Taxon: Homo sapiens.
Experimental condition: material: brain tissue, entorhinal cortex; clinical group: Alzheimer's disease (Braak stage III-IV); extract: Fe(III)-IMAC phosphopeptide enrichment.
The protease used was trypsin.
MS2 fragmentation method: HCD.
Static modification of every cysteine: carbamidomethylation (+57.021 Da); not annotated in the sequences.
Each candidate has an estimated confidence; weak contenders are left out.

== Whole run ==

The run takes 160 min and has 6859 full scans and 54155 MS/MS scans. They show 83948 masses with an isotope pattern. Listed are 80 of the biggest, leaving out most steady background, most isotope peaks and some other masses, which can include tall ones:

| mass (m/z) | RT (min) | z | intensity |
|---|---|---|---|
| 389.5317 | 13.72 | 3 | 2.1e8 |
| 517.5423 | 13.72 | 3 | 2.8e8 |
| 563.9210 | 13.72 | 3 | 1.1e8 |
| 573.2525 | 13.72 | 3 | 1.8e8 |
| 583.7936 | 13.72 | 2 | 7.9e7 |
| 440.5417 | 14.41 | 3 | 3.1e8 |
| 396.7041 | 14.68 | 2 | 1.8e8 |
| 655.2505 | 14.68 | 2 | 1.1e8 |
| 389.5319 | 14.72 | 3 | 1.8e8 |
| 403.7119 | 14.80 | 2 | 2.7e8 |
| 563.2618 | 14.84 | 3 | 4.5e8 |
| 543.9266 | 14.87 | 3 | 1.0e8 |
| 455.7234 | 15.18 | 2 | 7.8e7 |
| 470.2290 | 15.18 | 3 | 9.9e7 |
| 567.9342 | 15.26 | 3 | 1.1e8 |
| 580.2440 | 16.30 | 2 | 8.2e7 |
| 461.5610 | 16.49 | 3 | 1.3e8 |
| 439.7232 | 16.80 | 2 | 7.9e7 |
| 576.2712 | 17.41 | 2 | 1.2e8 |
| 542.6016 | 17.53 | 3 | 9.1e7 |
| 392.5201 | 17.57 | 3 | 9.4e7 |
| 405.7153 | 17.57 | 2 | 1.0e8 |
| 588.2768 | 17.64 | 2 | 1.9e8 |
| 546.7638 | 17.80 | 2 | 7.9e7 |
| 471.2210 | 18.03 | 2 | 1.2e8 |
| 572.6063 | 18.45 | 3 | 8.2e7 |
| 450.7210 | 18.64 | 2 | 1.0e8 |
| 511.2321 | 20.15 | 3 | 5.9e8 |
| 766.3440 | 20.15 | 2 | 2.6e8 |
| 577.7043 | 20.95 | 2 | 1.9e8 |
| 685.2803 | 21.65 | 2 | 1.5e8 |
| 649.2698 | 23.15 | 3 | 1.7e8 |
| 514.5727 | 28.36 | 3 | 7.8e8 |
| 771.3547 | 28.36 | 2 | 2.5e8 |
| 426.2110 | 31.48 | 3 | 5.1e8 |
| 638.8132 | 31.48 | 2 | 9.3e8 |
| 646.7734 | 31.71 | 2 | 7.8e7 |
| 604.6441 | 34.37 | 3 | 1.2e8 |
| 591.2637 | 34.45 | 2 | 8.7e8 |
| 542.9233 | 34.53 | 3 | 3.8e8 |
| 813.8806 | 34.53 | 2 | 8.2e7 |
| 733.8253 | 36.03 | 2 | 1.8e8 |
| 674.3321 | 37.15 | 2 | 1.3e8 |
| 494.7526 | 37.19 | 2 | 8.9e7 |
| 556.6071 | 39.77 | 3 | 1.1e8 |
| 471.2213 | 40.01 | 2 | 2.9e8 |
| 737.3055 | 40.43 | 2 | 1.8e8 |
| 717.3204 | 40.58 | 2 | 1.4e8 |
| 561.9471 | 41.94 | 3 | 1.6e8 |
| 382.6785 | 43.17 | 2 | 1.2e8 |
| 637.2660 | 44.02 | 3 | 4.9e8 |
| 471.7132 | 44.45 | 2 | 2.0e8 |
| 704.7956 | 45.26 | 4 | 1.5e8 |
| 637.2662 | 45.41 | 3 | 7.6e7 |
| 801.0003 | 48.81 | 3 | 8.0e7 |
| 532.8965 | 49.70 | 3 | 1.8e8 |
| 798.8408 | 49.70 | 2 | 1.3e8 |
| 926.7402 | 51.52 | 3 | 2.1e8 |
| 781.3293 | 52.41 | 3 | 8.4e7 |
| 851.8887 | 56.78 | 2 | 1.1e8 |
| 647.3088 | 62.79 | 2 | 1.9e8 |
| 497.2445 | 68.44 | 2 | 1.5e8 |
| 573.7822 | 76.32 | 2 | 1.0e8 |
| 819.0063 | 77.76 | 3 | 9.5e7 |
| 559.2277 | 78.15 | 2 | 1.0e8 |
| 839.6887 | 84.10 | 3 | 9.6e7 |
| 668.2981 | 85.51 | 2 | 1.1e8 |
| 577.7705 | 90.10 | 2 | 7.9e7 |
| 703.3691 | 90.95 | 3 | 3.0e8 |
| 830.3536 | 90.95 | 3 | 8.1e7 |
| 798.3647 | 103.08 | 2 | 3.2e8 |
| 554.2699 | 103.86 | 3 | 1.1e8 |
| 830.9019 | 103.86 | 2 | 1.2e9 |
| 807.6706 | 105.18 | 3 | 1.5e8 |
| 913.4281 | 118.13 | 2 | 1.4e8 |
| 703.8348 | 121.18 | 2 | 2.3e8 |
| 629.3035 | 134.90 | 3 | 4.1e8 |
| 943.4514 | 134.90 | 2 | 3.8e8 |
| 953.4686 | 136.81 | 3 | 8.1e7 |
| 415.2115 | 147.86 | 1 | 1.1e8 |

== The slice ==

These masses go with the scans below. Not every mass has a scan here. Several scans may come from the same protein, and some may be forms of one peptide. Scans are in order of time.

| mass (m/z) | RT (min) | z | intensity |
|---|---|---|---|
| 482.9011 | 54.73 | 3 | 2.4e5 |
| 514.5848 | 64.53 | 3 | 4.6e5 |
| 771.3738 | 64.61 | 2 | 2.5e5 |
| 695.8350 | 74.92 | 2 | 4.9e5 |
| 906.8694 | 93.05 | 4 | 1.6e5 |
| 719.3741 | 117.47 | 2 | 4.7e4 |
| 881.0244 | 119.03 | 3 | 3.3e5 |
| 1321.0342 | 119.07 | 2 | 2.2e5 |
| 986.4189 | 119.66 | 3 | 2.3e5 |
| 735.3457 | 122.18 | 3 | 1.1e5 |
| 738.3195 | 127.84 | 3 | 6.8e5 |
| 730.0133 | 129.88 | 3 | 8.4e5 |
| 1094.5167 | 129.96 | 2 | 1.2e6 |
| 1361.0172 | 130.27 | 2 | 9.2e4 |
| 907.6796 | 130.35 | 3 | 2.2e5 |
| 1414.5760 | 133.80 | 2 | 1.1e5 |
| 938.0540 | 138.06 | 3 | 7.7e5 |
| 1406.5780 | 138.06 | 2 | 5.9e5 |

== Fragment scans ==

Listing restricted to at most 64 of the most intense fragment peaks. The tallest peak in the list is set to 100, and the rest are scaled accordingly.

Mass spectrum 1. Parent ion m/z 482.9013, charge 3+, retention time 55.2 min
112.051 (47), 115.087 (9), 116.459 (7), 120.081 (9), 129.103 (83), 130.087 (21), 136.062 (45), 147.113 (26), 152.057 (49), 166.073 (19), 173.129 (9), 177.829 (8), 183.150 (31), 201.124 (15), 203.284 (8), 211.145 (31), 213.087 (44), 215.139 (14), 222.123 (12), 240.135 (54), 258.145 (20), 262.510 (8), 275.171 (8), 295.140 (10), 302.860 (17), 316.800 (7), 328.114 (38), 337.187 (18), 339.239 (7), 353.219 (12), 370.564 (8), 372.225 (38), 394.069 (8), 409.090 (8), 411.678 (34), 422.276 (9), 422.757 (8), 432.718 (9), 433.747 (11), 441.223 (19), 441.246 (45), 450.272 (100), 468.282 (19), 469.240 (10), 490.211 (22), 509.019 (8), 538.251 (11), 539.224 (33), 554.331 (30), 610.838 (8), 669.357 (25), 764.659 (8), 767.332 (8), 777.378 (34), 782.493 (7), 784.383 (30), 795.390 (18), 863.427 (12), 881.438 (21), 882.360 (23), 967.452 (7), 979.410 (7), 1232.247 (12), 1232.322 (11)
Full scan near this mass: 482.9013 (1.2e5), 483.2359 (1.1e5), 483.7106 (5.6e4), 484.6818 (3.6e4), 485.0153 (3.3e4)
Ions assigned: 147.113 [y1], 275.171 [y2], 372.225 [y3], 539.224 [y4], 767.332 [y6], 882.360 [y7], 979.410 [y8], 490.211 [y8++], 258.145 [b2], 468.282 [b4], 795.390 [b7], 129.103 [y1-H2O], 130.087 [y1-NH3], 441.246 [y4-H3PO4], 554.331 [y5-H3PO4], 669.357 [y6-H3PO4], 784.383 [y7-H3PO4], 881.438 [y8-H3PO4], 441.223 [y8-H3PO4++], 240.135 [b2-H2O], 337.187 [b3-H2O], 450.272 [b4-H2O], 777.378 [b7-H2O], 183.150 [PL-CO internal], 211.145 [PL internal], 213.087 [PD internal], 328.114 [PDD internal], 339.239 [KPL internal], 538.251 [PLPDD internal]
Sequence: EKPLPDDIS[+79.9663]PQK
Est. probability: 0.99

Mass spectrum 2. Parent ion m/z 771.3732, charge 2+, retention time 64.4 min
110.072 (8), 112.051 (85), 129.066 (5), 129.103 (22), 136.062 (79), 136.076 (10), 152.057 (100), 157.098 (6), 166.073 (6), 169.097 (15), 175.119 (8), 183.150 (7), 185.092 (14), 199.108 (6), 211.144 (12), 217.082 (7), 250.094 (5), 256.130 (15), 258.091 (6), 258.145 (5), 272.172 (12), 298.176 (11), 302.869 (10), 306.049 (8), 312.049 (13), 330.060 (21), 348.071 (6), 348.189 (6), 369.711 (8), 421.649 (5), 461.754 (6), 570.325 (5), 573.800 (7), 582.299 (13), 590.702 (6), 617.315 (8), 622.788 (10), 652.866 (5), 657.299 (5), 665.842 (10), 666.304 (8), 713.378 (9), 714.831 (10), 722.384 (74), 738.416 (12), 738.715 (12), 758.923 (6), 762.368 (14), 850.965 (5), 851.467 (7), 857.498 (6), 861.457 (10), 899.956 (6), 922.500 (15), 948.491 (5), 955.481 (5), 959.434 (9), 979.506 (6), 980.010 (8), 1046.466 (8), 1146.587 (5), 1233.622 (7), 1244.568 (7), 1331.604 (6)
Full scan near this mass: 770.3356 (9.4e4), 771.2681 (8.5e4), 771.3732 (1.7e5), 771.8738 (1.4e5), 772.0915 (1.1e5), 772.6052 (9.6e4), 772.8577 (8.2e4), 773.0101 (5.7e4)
Ions assigned: 348.189 [y3], 582.299 [y5], 959.434 [y8], 1046.466 [y9], 1244.568 [y11], 622.788 [y11++], 1331.604 [y12], 666.304 [y12++], 714.831 [y13++], 211.144 [b2], 298.176 [b3], 129.103 [y1-H2O], 861.457 [y8-H3PO4], 948.491 [y9-H3PO4], 1146.587 [y11-H3PO4], 573.800 [y11-H3PO4++], 1233.622 [y12-H3PO4], 617.315 [y12-H3PO4++], 657.299 [y12-H2O++], 665.842 [y13-H3PO4++], 183.150 [a2], 722.384 [precursor-H3PO4++], 762.368 [precursor-H2O++], 110.072 [imm H]
Sequence: LPSPTSPLS[+79.9663]PHSNK
Est. probability: 0.98

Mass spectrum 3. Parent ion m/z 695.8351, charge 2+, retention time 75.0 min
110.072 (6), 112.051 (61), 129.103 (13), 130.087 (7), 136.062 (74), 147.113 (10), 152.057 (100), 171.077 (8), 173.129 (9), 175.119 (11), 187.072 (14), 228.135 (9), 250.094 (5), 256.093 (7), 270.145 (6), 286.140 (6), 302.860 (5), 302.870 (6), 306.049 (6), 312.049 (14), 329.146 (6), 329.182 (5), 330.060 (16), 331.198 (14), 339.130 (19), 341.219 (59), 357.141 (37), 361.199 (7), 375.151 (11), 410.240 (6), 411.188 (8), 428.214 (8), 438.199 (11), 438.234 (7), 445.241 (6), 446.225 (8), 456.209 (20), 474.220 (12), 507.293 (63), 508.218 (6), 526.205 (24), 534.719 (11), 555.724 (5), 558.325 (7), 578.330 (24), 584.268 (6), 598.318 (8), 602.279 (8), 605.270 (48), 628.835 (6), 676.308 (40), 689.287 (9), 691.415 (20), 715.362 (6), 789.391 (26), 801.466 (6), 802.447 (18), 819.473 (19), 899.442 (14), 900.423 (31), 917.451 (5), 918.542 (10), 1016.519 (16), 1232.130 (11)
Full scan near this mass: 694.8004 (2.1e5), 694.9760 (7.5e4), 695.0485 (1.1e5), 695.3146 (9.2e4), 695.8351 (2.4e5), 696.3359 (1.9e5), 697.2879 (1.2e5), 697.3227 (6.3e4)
Ions assigned: 147.113 [y1], 341.219 [y3], 508.218 [y4], 605.270 [y5], 676.308 [y6], 789.391 [y7], 917.451 [y8], 1016.519 [y9], 187.072 [b2], 375.151 [b4], 474.220 [b5], 602.279 [b6], 715.362 [b7], 129.103 [y1-H2O], 130.087 [y1-NH3], 410.240 [y4-H3PO4], 507.293 [y5-H3PO4], 578.330 [y6-H3PO4], 691.415 [y7-H3PO4], 819.473 [y8-H3PO4], 899.442 [y8-H2O], 900.423 [y8-NH3], 918.542 [y9-H3PO4], 256.093 [b3-H2O], 357.141 [b4-H2O], 456.209 [b5-H2O], 584.268 [b6-H2O], 446.225 [a5], 228.135 [VQ internal], 329.182 [TVQ internal]
Sequence: ADSTVQLAPS[+79.9663]PPK
Est. probability: 0.99

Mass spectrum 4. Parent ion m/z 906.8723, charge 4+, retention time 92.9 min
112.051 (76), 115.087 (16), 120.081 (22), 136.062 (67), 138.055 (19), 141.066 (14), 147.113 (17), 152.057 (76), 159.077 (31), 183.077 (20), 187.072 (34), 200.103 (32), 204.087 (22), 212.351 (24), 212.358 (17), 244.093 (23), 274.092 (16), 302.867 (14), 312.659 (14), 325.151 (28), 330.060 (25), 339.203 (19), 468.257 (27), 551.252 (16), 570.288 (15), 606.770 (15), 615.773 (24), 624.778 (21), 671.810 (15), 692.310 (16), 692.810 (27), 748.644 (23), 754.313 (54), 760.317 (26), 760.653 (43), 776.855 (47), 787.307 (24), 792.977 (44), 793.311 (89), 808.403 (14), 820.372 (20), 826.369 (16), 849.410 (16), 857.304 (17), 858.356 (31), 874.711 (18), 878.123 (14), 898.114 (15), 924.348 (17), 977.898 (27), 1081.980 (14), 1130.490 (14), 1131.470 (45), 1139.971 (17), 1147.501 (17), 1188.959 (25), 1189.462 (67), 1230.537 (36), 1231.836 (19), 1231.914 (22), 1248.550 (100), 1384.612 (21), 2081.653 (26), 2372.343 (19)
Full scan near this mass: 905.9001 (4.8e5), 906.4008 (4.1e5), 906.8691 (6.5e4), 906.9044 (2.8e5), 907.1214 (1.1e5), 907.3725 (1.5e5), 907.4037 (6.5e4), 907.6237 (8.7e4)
Ions assigned: 147.113 [y1], 468.257 [y4], 924.348 [y8], 977.898 [y18++], 1188.959 [y22++], 792.977 [y22+++], 187.072 [b2], 244.093 [b3], 826.369 [b9], 1147.501 [b12], 1248.550 [b13], 624.778 [b13++], 312.659 [y6-H3PO4++], 1139.971 [y22-H3PO4++], 1230.537 [b13-H2O], 615.773 [b13-H2O++], 1384.612 [b15-H2O], 692.810 [b15-H2O++], 159.077 [a2], 120.081 [imm F], 793.311 [y22+++ isotope], 1189.462 [y22++ isotope]
Sequence: GEGSSSLHASSFTPGTS[+79.9663]PTSVSSLDEDSDSS[+79.9663]PSHK
Est. probability: 0.55
Other contenders: GEGSSSLHASSFTPGTS[+79.9663]PTSVSSLDEDSDS[+79.9663]SPSHK (0.15); GEGSSSLHASSFTPGT[+79.9663]SPTSVSSLDEDSDSS[+79.9663]PSHK (0.05); other (0.25)

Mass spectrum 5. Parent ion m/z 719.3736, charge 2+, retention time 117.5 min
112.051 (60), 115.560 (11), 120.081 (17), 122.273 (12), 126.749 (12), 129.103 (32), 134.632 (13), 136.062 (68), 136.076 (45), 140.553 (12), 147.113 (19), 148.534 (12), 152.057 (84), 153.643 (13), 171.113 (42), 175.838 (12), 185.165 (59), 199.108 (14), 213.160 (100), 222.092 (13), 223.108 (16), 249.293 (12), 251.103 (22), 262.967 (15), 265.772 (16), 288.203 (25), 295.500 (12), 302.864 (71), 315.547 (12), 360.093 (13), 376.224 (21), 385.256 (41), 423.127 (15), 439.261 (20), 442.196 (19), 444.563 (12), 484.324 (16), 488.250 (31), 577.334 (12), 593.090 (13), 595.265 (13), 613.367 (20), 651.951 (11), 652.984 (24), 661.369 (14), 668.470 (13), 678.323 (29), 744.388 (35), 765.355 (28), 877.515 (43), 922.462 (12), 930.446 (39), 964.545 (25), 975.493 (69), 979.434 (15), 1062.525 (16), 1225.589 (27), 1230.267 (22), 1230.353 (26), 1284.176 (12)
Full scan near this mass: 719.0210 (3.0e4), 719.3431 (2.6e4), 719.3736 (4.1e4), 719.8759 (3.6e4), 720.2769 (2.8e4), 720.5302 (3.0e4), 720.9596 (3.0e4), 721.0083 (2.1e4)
Ions assigned: 147.113 [y1], 678.323 [y6], 765.355 [y7], 975.493 [y9], 488.250 [y9++], 1062.525 [y10], 1225.589 [y11], 213.160 [b2], 376.224 [b3], 129.103 [y1-H2O], 877.515 [y9-H3PO4], 439.261 [y9-H3PO4++], 964.545 [y10-H3PO4], 185.165 [a2], 136.076 [imm Y]
Sequence: VLYSPISPLS[+79.9663]PGK
Est. probability: 0.95

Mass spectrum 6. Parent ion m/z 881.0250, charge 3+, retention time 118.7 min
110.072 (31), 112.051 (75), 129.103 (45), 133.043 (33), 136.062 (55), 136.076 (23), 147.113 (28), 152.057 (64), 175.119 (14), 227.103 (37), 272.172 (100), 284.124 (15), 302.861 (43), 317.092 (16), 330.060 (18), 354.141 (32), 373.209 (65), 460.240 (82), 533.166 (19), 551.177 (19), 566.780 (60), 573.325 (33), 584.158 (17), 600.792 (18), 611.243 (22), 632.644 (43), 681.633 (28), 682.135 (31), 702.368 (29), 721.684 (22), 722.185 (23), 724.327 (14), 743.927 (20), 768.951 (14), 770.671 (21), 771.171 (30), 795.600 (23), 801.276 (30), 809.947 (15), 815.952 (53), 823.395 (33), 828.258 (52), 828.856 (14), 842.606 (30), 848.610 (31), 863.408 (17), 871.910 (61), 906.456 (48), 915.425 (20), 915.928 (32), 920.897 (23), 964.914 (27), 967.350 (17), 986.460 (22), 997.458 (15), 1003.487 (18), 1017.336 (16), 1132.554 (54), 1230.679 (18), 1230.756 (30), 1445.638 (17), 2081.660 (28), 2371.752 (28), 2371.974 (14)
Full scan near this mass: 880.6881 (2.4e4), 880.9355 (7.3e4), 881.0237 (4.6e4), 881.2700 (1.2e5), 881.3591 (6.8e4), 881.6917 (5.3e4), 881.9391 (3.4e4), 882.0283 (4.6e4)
Ions assigned: 147.113 [y1], 373.209 [y3], 460.240 [y4], 573.325 [y5], 702.368 [y6], 906.456 [y8], 1132.554 [y10], 566.780 [y10++], 828.856 [y14++], 920.897 [y16++], 551.177 [b5], 801.276 [b7], 129.103 [y1-H2O], 1445.638 [y13-H3PO4], 871.910 [y16-H3PO4++], 915.425 [y17-H3PO4++], 317.092 [b3-H2O], 533.166 [b5-H2O], 967.350 [b9-H2O], 284.124 [PEG internal], 133.043 [imm C(cam)], 136.076 [imm Y], 915.928 [y17-H3PO4++ isotope]
Sequence: SSCSEYSPSIES[+79.9663]DPEGFEISPEK
Est. probability: 0.98

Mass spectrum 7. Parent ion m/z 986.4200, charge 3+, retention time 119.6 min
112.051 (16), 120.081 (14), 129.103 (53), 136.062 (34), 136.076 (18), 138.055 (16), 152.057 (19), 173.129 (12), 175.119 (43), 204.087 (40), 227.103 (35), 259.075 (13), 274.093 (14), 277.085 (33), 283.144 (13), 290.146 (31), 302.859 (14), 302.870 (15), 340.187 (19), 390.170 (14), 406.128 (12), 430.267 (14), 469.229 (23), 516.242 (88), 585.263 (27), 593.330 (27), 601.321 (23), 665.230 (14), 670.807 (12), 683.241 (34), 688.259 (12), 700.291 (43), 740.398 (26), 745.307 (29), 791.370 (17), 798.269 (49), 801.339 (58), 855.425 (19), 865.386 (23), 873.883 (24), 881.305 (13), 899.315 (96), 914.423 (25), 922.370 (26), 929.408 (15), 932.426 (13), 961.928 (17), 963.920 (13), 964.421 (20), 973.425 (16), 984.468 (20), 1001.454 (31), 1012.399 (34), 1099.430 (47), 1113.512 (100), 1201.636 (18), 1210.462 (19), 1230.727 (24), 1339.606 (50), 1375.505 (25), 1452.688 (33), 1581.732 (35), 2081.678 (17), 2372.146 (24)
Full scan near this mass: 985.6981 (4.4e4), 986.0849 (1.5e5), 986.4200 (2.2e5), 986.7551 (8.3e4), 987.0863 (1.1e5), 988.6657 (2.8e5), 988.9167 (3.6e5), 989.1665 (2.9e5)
Ions assigned: 175.119 [y1], 290.146 [y2], 516.242 [y4], 683.241 [y5], 798.269 [y6], 899.315 [y7], 1012.399 [y8], 1099.430 [y9], 1375.505 [y11], 688.259 [y11++], 922.370 [y15++], 430.267 [b4], 593.330 [b5], 740.398 [b6], 855.425 [b7], 984.468 [b8], 1113.512 [b9], 1339.606 [b11], 1452.688 [b12], 1581.732 [b13], 791.370 [b13++], 929.408 [b15++], 585.263 [y5-H3PO4], 665.230 [y5-H2O], 700.291 [y6-H3PO4], 801.339 [y7-H3PO4], 881.305 [y7-H2O], 914.423 [y8-H3PO4], 1001.454 [y9-H3PO4], 1210.462 [y10-H2O], 963.920 [b16-H2O++], 227.103 [EP internal], 259.075 [EM[+15.9949]-H2O internal], 277.085 [EM[+15.9949] internal], 340.187 [PEL internal], 390.170 [LEM[+15.9949] internal], 406.128 [EM[+15.9949]E internal], 469.229 [EPEL internal], 745.307 [PELEM[+15.9949]E internal], 120.081 [imm F], 136.076 [imm Y], 964.421 [b16-H2O++ isotope]
Sequence: KTSLYFDEEPELEM[+15.9949]ESLTDS[+79.9663]PEDR via the M+1 peak
Est. probability: 0.99

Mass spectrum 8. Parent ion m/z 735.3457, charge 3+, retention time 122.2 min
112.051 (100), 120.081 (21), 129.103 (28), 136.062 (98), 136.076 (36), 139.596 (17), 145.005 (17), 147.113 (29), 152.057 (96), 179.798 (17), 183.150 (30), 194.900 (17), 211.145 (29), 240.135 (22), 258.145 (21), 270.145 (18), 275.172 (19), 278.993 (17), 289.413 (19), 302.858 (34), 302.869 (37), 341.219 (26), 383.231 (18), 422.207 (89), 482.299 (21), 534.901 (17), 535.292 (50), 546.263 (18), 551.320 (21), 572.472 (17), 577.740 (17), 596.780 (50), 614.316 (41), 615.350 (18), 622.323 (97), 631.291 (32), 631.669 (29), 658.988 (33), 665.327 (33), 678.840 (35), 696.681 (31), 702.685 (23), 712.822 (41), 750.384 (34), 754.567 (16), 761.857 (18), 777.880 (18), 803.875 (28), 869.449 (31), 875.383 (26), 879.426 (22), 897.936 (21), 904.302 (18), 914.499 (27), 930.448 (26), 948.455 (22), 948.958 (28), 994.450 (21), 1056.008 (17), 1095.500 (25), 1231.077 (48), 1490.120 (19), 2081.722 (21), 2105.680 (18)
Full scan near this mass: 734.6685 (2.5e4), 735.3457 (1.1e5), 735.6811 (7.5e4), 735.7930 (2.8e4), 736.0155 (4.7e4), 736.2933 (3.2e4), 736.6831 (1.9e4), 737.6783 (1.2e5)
Ions assigned: 147.113 [y1], 275.172 [y2], 422.207 [y3], 535.292 [y4], 622.323 [y5], 750.384 [y6], 879.426 [y7], 994.450 [y8], 1095.500 [y9], 596.780 [y10++], 211.145 [b2], 383.231 [b4], 482.299 [b5], 129.103 [y1-H2O], 258.145 [y2-NH3], 930.448 [y8-CH4SO], 631.291 [y11-H3PO4++], 712.822 [y12-H3PO4++], 897.936 [y16-H3PO4++], 948.455 [y17-H3PO4++], 551.320 [b6-H2O], 914.499 [b9-H3PO4], 183.150 [a2], 702.685 [precursor-H3PO4+++], 270.145 [PTA internal], 136.076 [imm Y], 948.958 [y17-H3PO4++ isotope]
Sequence: LPTAVSLYS[+79.9663]PTDEQSIM[+15.9949]QK
Est. probability: 0.99

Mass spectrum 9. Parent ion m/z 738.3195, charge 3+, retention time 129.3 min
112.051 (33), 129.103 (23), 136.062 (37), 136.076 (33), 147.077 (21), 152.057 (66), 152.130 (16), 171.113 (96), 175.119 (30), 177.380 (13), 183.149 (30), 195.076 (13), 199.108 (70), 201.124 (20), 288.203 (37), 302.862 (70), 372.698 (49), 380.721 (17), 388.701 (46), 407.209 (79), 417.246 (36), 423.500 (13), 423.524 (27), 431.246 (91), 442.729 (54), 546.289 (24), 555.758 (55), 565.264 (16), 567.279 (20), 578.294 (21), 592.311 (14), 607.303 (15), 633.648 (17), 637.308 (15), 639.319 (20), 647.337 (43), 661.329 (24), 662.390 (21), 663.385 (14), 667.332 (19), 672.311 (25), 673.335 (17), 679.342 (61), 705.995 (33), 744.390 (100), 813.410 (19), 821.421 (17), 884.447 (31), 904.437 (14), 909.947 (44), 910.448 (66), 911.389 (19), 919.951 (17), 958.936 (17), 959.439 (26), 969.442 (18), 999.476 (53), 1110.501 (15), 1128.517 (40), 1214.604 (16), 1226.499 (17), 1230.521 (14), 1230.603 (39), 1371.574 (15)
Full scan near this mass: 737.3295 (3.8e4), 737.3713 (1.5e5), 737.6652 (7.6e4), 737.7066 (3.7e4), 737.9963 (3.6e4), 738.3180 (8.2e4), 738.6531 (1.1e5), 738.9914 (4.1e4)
Ions assigned: 175.119 [y1], 288.203 [y2], 417.246 [y3], 546.289 [y4], 647.337 [y5], 744.390 [y6], 372.698 [y6++], 911.389 [y7], 1226.499 [y10], 199.108 [b2], 813.410 [y7-H3PO4], 407.209 [y7-H3PO4++], 884.447 [y8-H3PO4], 442.729 [y8-H3PO4++], 999.476 [y9-H3PO4], 1128.517 [y10-H3PO4], 958.936 [y17-H3PO4++], 592.311 [b6-H2O], 679.342 [b7-H3PO4], 969.442 [b9-H2O], 1371.574 [b13-H3PO4], 171.113 [a2], 959.439 [y17-H3PO4++ isotope]
Sequence: TPPSNLS[+79.9663]PIEDAS[+79.9663]PTEELR
Est. probability: 0.65
Other contenders: TPPS[+79.9663]NLSPIEDAS[+79.9663]PTEELR (0.30)

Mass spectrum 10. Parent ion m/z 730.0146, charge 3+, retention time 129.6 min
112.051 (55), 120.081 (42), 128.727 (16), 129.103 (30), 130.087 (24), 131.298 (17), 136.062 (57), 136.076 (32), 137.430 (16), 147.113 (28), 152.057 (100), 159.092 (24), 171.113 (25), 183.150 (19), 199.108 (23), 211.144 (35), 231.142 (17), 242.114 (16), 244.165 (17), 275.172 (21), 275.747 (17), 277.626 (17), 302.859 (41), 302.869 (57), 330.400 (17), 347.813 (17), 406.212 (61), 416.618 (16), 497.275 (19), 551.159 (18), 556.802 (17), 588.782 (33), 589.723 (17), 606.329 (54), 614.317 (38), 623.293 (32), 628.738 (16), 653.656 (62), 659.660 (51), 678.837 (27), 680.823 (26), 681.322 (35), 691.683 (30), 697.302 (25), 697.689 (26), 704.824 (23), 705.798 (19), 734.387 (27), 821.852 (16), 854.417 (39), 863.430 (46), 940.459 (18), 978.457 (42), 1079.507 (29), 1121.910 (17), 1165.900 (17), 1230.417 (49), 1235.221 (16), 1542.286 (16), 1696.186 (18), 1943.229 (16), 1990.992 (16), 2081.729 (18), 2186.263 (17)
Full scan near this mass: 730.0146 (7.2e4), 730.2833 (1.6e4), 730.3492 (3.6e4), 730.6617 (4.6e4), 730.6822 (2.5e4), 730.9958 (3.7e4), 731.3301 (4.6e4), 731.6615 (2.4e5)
Against scan 8, this peptide measures about 15.99 Da lighter. Recurring here: that scan's b2, y1 and y2. Moved by the same mass: scan 8's y3 to 406.212, y5 to 606.329, y6 to 734.387, y7 to 863.430, y8 to 978.457.
Ions assigned: 147.113 [y1], 275.172 [y2], 406.212 [y3], 606.329 [y5], 734.387 [y6], 863.430 [y7], 978.457 [y8], 1079.507 [y9], 588.782 [y10++], 211.144 [b2], 129.103 [y1-H2O], 130.087 [y1-NH3], 623.293 [y11-H3PO4++], 704.824 [y12-H3PO4++], 854.417 [y15-H3PO4++], 940.459 [y17-H3PO4++], 183.150 [a2], 136.076 [imm Y]
Sequence: LPTAVSLYS[+79.9663]PTDEQSIMQK
Est. probability: 0.98

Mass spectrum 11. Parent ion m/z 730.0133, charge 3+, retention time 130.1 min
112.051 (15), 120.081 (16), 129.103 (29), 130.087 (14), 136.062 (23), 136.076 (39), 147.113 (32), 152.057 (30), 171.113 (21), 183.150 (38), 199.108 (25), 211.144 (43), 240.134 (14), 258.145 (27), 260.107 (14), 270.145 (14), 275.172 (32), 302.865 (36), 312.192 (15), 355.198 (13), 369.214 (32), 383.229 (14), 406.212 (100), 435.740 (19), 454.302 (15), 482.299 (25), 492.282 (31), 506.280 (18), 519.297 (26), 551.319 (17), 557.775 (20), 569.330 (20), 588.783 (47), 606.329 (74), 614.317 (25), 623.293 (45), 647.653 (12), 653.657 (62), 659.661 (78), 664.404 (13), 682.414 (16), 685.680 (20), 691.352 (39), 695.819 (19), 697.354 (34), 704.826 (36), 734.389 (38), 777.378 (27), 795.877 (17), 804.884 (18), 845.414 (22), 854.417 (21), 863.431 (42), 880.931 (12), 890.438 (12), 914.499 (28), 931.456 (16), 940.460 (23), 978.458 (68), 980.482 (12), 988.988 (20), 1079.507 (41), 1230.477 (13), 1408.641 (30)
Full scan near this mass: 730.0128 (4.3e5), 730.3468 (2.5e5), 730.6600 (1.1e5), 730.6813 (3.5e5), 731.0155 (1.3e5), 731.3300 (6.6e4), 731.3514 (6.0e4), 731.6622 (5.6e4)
Same precursor as scan 10. Recurring here: scan 10's y2, y3, y5, y6, y7, y8, y9 and y10++.
Ions assigned: 147.113 [y1], 275.172 [y2], 406.212 [y3], 519.297 [y4], 606.329 [y5], 734.389 [y6], 863.431 [y7], 978.458 [y8], 1079.507 [y9], 588.783 [y10++], 211.144 [b2], 312.192 [b3], 383.229 [b4], 482.299 [b5], 569.330 [b6], 682.414 [b7], 129.103 [y1-H2O], 130.087 [y1-NH3], 258.145 [y2-NH3], 845.414 [y7-H2O], 623.293 [y11-H3PO4++], 1408.641 [y12-H3PO4], 704.826 [y12-H3PO4++], 804.884 [y14-H3PO4++], 854.417 [y15-H3PO4++], 940.460 [y17-H3PO4++], 988.988 [y18-H3PO4++], 551.319 [b6-H2O], 664.404 [b7-H2O], 914.499 [b9-H3PO4], 183.150 [a2], 454.302 [a5], 697.354 [precursor-H3PO4+++], 171.113 [AV internal], 199.108 [PT internal], 260.107 [MQ internal], 270.145 [PTA internal], 369.214 [PTAV internal], 136.076 [imm Y]
Sequence: LPTAVSLYS[+79.9663]PTDEQSIMQK
Est. probability: 0.99

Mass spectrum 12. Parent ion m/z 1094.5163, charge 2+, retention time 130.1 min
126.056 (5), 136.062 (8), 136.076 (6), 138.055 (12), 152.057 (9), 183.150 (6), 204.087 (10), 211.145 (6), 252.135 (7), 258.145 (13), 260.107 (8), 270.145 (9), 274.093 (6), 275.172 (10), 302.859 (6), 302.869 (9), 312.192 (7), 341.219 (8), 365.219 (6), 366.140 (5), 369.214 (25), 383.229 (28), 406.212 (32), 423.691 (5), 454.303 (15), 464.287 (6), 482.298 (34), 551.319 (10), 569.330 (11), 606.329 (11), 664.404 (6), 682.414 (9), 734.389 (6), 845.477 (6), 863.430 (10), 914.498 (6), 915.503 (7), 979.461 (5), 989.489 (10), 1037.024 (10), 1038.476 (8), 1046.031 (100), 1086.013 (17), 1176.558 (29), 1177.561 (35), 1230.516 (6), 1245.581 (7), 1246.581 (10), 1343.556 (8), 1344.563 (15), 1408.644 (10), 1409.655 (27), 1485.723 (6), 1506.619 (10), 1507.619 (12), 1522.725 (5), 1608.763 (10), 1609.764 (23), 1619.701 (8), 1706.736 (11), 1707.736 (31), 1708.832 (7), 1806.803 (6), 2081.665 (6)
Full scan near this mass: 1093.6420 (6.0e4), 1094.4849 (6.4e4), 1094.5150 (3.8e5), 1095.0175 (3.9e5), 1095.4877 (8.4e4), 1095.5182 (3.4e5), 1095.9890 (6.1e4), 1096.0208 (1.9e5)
Same neutral mass as scan 11, in a different charge state and at about the same time. Recurring here: that scan's b5, b6, b7, y2, y3, y5, y6 and y7.
Ions assigned: 275.172 [y2], 406.212 [y3], 606.329 [y5], 734.389 [y6], 863.430 [y7], 1176.558 [y10], 1343.556 [y11], 1506.619 [y12], 1619.701 [y13], 1706.736 [y14], 211.145 [b2], 312.192 [b3], 383.229 [b4], 482.298 [b5], 569.330 [b6], 682.414 [b7], 845.477 [b8], 258.145 [y2-NH3], 1245.581 [y11-H3PO4], 1408.644 [y12-H3PO4], 1608.763 [y14-H3PO4], 365.219 [b4-H2O], 464.287 [b5-H2O], 551.319 [b6-H2O], 664.404 [b7-H2O], 914.498 [b9-H3PO4], 183.150 [a2], 454.303 [a5], 1086.013 [precursor-NH3++], 252.135 [PTA-H2O internal], 260.107 [MQ internal], 270.145 [PTA internal], 369.214 [PTAV internal], 136.076 [imm Y], 1177.561 [y10 isotope], 1246.581 [y11-H3PO4 isotope], 1507.619 [y12 isotope]
Sequence: LPTAVSLYS[+79.9663]PTDEQSIMQK
Est. probability: 0.99

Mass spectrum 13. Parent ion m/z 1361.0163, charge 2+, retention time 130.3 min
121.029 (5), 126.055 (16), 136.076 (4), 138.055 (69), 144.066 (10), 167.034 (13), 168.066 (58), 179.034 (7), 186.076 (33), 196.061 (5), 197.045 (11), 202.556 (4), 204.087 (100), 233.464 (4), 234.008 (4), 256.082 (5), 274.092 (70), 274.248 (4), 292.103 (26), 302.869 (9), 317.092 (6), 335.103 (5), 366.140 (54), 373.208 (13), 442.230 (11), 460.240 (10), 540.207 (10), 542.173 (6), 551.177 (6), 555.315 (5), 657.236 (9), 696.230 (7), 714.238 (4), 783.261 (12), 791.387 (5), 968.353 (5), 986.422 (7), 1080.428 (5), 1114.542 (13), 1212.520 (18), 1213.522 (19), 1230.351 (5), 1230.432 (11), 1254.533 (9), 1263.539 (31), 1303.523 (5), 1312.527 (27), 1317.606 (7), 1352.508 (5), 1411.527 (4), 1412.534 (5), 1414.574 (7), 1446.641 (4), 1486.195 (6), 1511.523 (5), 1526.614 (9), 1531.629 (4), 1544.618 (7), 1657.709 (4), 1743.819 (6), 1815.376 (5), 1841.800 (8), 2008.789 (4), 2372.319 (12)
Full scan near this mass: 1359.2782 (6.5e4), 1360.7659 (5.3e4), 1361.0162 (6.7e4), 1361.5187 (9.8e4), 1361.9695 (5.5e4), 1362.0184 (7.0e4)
Against scan 6, this peptide measures about 79.96 Da heavier. Recurring here: scan 6's b5 and y3. Shifted by that mass: scan 6's y4 to 540.207, y8 to 986.422, y10 to 1212.520.
Ions assigned: 373.208 [y3], 540.207 [y4], 986.422 [y8], 1212.520 [y10], 1414.574 [y12], 335.103 [b3], 551.177 [b5], 714.238 [b6], 442.230 [y4-H3PO4], 555.315 [y5-H3PO4], 1114.542 [y10-H3PO4], 317.092 [b3-H2O], 696.230 [b6-H2O], 783.261 [b7-H3PO4], 1080.428 [b10-H3PO4], 1411.527 [b13-H3PO4], 1352.508 [precursor-NH3++], 136.076 [imm Y], 1213.522 [y10 isotope], 1412.534 [b13-H3PO4 isotope]
Sequence: SSCSEYS[+79.9663]PSIESDPEGFEIS[+79.9663]PEK
Est. probability: 0.75
Other contenders: SSCSEYSPS[+79.9663]IESDPEGFEIS[+79.9663]PEK (0.15); SSCSEYSPSIES[+79.9663]DPEGFEIS[+79.9663]PEK (0.05)

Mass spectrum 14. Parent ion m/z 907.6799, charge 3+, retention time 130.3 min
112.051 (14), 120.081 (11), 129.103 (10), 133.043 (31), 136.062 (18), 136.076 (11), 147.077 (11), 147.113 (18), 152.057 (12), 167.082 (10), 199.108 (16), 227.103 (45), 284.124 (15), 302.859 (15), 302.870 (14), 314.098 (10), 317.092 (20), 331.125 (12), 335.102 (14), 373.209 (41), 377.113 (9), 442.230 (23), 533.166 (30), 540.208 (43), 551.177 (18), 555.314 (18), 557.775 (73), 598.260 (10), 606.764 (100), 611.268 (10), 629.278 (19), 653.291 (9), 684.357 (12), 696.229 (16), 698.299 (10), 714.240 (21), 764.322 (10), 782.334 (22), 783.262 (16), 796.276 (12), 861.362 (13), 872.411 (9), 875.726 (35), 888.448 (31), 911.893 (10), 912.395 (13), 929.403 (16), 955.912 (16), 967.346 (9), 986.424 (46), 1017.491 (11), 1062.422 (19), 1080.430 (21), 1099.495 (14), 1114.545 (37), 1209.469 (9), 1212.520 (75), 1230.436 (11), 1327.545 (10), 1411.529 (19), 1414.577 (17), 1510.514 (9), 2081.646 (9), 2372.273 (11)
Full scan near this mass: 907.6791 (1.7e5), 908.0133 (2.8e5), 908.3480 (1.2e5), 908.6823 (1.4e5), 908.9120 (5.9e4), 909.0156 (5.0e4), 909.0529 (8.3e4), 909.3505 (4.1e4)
Relative to scan 6, this peptide measures about 79.96 Da heavier. Shared peaks include that scan's b5, y1 and y3. Moved by the same mass: that scan's y4 to 540.208, y5 to 653.291, y6 to 782.334, y8 to 986.424, y10 to 1212.520.
Ions assigned: 147.113 [y1], 373.209 [y3], 540.208 [y4], 653.291 [y5], 782.334 [y6], 929.403 [y7], 986.424 [y8], 1212.520 [y10], 606.764 [y10++], 1327.545 [y11], 1414.577 [y12], 335.102 [b3], 551.177 [b5], 714.240 [b6], 129.103 [y1-H2O], 442.230 [y4-H3PO4], 555.314 [y5-H3PO4], 684.357 [y6-H3PO4], 764.322 [y6-H2O], 888.448 [y8-H3PO4], 1017.491 [y9-H3PO4], 1114.545 [y10-H3PO4], 557.775 [y10-H3PO4++], 911.893 [y16-H3PO4++], 317.092 [b3-H2O], 533.166 [b5-H2O], 696.229 [b6-H2O], 783.262 [b7-H2O], 967.346 [b9-H3PO4], 1080.430 [b10-H3PO4], 1209.469 [b11-H3PO4], 1411.529 [b13-H3PO4], 147.077 [a2], 199.108 [PE-CO internal], 227.103 [PE internal], 284.124 [PEG internal], 377.113 [CSE internal], 120.081 [imm F], 133.043 [imm C(cam)], 136.076 [imm Y], 912.395 [y16-H3PO4++ isotope]
Sequence: SSCSEYSPS[+79.9663]IESDPEGFEIS[+79.9663]PEK
Est. probability: 0.55
Other contenders: SSCSEYS[+79.9663]PSIESDPEGFEIS[+79.9663]PEK (0.30); SSCSEYSPSIES[+79.9663]DPEGFEIS[+79.9663]PEK (0.10)

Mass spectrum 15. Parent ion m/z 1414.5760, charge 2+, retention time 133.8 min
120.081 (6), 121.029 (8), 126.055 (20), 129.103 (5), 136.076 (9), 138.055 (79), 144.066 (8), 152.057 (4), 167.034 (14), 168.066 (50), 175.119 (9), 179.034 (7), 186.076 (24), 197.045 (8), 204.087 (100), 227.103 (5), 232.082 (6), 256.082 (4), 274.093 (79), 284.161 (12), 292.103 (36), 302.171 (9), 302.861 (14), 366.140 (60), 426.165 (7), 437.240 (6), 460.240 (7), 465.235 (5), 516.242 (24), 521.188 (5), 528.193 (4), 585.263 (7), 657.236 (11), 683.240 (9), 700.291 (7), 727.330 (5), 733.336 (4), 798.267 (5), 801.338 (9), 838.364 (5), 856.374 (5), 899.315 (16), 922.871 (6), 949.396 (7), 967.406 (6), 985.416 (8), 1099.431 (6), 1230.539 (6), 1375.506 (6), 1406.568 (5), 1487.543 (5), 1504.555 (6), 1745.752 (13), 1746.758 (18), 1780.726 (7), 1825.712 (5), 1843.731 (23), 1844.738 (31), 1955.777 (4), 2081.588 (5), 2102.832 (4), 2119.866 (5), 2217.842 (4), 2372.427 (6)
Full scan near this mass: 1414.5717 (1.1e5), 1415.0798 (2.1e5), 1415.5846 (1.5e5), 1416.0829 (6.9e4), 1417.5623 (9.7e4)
Ions assigned: 175.119 [y1], 516.242 [y4], 683.240 [y5], 798.267 [y6], 899.315 [y7], 1099.431 [y9], 1375.506 [y11], 1504.555 [y12], 1843.731 [y15], 302.171 [b3], 465.235 [b4], 727.330 [b6], 856.374 [b7], 985.416 [b8], 585.263 [y5-H3PO4], 700.291 [y6-H3PO4], 801.338 [y7-H3PO4], 1406.568 [y12-H3PO4], 1745.752 [y15-H3PO4], 1825.712 [y15-H2O], 284.161 [b3-H2O], 838.364 [b7-H2O], 967.406 [b8-H2O], 437.240 [a4], 426.165 [YFD internal], 521.188 [FDEE internal], 120.081 [imm F], 136.076 [imm Y], 1746.758 [y15-H3PO4 isotope], 1844.738 [y15 isotope]
Sequence: TSLYFDEEPELEM[+15.9949]ESLTDS[+79.9663]PEDR
Est. probability: 0.99

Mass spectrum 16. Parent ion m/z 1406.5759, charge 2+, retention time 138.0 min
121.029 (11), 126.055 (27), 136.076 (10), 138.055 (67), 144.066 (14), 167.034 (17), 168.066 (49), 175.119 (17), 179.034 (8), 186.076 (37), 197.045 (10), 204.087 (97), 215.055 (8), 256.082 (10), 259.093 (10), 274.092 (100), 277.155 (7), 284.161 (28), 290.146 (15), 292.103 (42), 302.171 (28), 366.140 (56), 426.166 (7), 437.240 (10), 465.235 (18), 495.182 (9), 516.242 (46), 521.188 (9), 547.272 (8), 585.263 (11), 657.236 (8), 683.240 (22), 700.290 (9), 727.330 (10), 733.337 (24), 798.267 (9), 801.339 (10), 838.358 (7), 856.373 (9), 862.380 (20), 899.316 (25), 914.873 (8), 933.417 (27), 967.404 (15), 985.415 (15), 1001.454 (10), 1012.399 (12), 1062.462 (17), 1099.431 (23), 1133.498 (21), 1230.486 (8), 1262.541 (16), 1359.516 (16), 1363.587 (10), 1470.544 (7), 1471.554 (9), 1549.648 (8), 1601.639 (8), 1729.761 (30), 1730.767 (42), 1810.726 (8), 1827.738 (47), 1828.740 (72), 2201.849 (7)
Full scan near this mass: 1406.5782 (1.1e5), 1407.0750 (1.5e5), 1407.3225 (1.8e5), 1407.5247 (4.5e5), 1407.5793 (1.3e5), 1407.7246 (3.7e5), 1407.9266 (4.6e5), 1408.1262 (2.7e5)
Compared with scan 15, this peptide measures about 16.00 Da lighter. Shared peaks include that scan's b7, b8, y1, y4, y5, y6, y7 and y9. Shifted by that mass: that scan's y11 to 1359.516, y15 to 1827.738.
Ions assigned: 175.119 [y1], 290.146 [y2], 516.242 [y4], 683.240 [y5], 798.267 [y6], 899.316 [y7], 1012.399 [y8], 1099.431 [y9], 1359.516 [y11], 1601.639 [y13], 1827.738 [y15], 302.171 [b3], 465.235 [b4], 727.330 [b6], 856.373 [b7], 985.415 [b8], 585.263 [y5-H3PO4], 700.290 [y6-H3PO4], 1001.454 [y9-H3PO4], 1470.544 [y12-H2O], 1729.761 [y15-H3PO4], 1810.726 [y15-NH3], 284.161 [b3-H2O], 838.358 [b7-H2O], 967.404 [b8-H2O], 437.240 [a4], 426.166 [YFD internal], 521.188 [FDEE internal], 136.076 [imm Y], 1471.554 [y12-H2O isotope], 1730.767 [y15-H3PO4 isotope], 1828.740 [y15 isotope]
Sequence: TSLYFDEEPELEMESLTDS[+79.9663]PEDR
Est. probability: 0.99

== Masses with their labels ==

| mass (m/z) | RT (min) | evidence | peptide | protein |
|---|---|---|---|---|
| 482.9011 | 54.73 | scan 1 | EKPLPDDIS[+79.9663]PQK | PCLO |
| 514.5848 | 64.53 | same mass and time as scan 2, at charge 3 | LPSPTSPLS[+79.9663]PHSNK | PCLO |
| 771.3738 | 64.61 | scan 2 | LPSPTSPLS[+79.9663]PHSNK | PCLO |
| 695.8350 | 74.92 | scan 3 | ADSTVQLAPS[+79.9663]PPK | PCLO |
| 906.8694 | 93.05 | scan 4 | GEGSSSLHASSFTPGTS[+79.9663]PTSVSSLDEDSDSS[+79.9663]PSHK (uncertain) | PCLO, if the peptide is right |
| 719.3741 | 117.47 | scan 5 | VLYSPISPLS[+79.9663]PGK | PCLO |
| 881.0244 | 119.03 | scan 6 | SSCSEYSPSIES[+79.9663]DPEGFEISPEK | PCLO |
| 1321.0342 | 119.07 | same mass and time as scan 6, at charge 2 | SSCSEYSPSIES[+79.9663]DPEGFEISPEK | PCLO |
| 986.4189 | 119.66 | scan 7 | KTSLYFDEEPELEM[+15.9949]ESLTDS[+79.9663]PEDR via the M+1 peak | PCLO |
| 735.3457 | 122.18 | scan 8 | LPTAVSLYS[+79.9663]PTDEQSIM[+15.9949]QK | PCLO |
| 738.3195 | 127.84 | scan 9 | TPPSNLS[+79.9663]PIEDAS[+79.9663]PTEELR (site uncertain) | PCLO (or a close relative) |
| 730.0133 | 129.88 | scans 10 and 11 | LPTAVSLYS[+79.9663]PTDEQSIMQK | PCLO |
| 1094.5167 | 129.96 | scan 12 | LPTAVSLYS[+79.9663]PTDEQSIMQK | PCLO |
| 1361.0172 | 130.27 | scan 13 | SSCSEYS[+79.9663]PSIESDPEGFEIS[+79.9663]PEK (site uncertain) | PCLO |
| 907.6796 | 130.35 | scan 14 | SSCSEYSPS[+79.9663]IESDPEGFEIS[+79.9663]PEK (site uncertain) | PCLO |
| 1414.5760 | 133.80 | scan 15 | TSLYFDEEPELEM[+15.9949]ESLTDS[+79.9663]PEDR | PCLO |
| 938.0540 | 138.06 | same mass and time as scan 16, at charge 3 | TSLYFDEEPELEMESLTDS[+79.9663]PEDR | PCLO |
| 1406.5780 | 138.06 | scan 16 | TSLYFDEEPELEMESLTDS[+79.9663]PEDR | PCLO |

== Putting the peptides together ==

- Scans 1, 2, 3, 5, 6, 7, 8, 9, 10, 11, 12, 13, 14, 15 and 16: 9 peptides of Protein piccolo (PCLO, Q9Y6V0). These scans cover residues 1688-1711, 1825-1843, 1854-1876, 1886-1904, 2554-2567, 3606-3618, 3622-3634 and 3644-3655 of its 5142 residues. 1 of the peptides could also come from a close relative. Scan 4 may belong here too.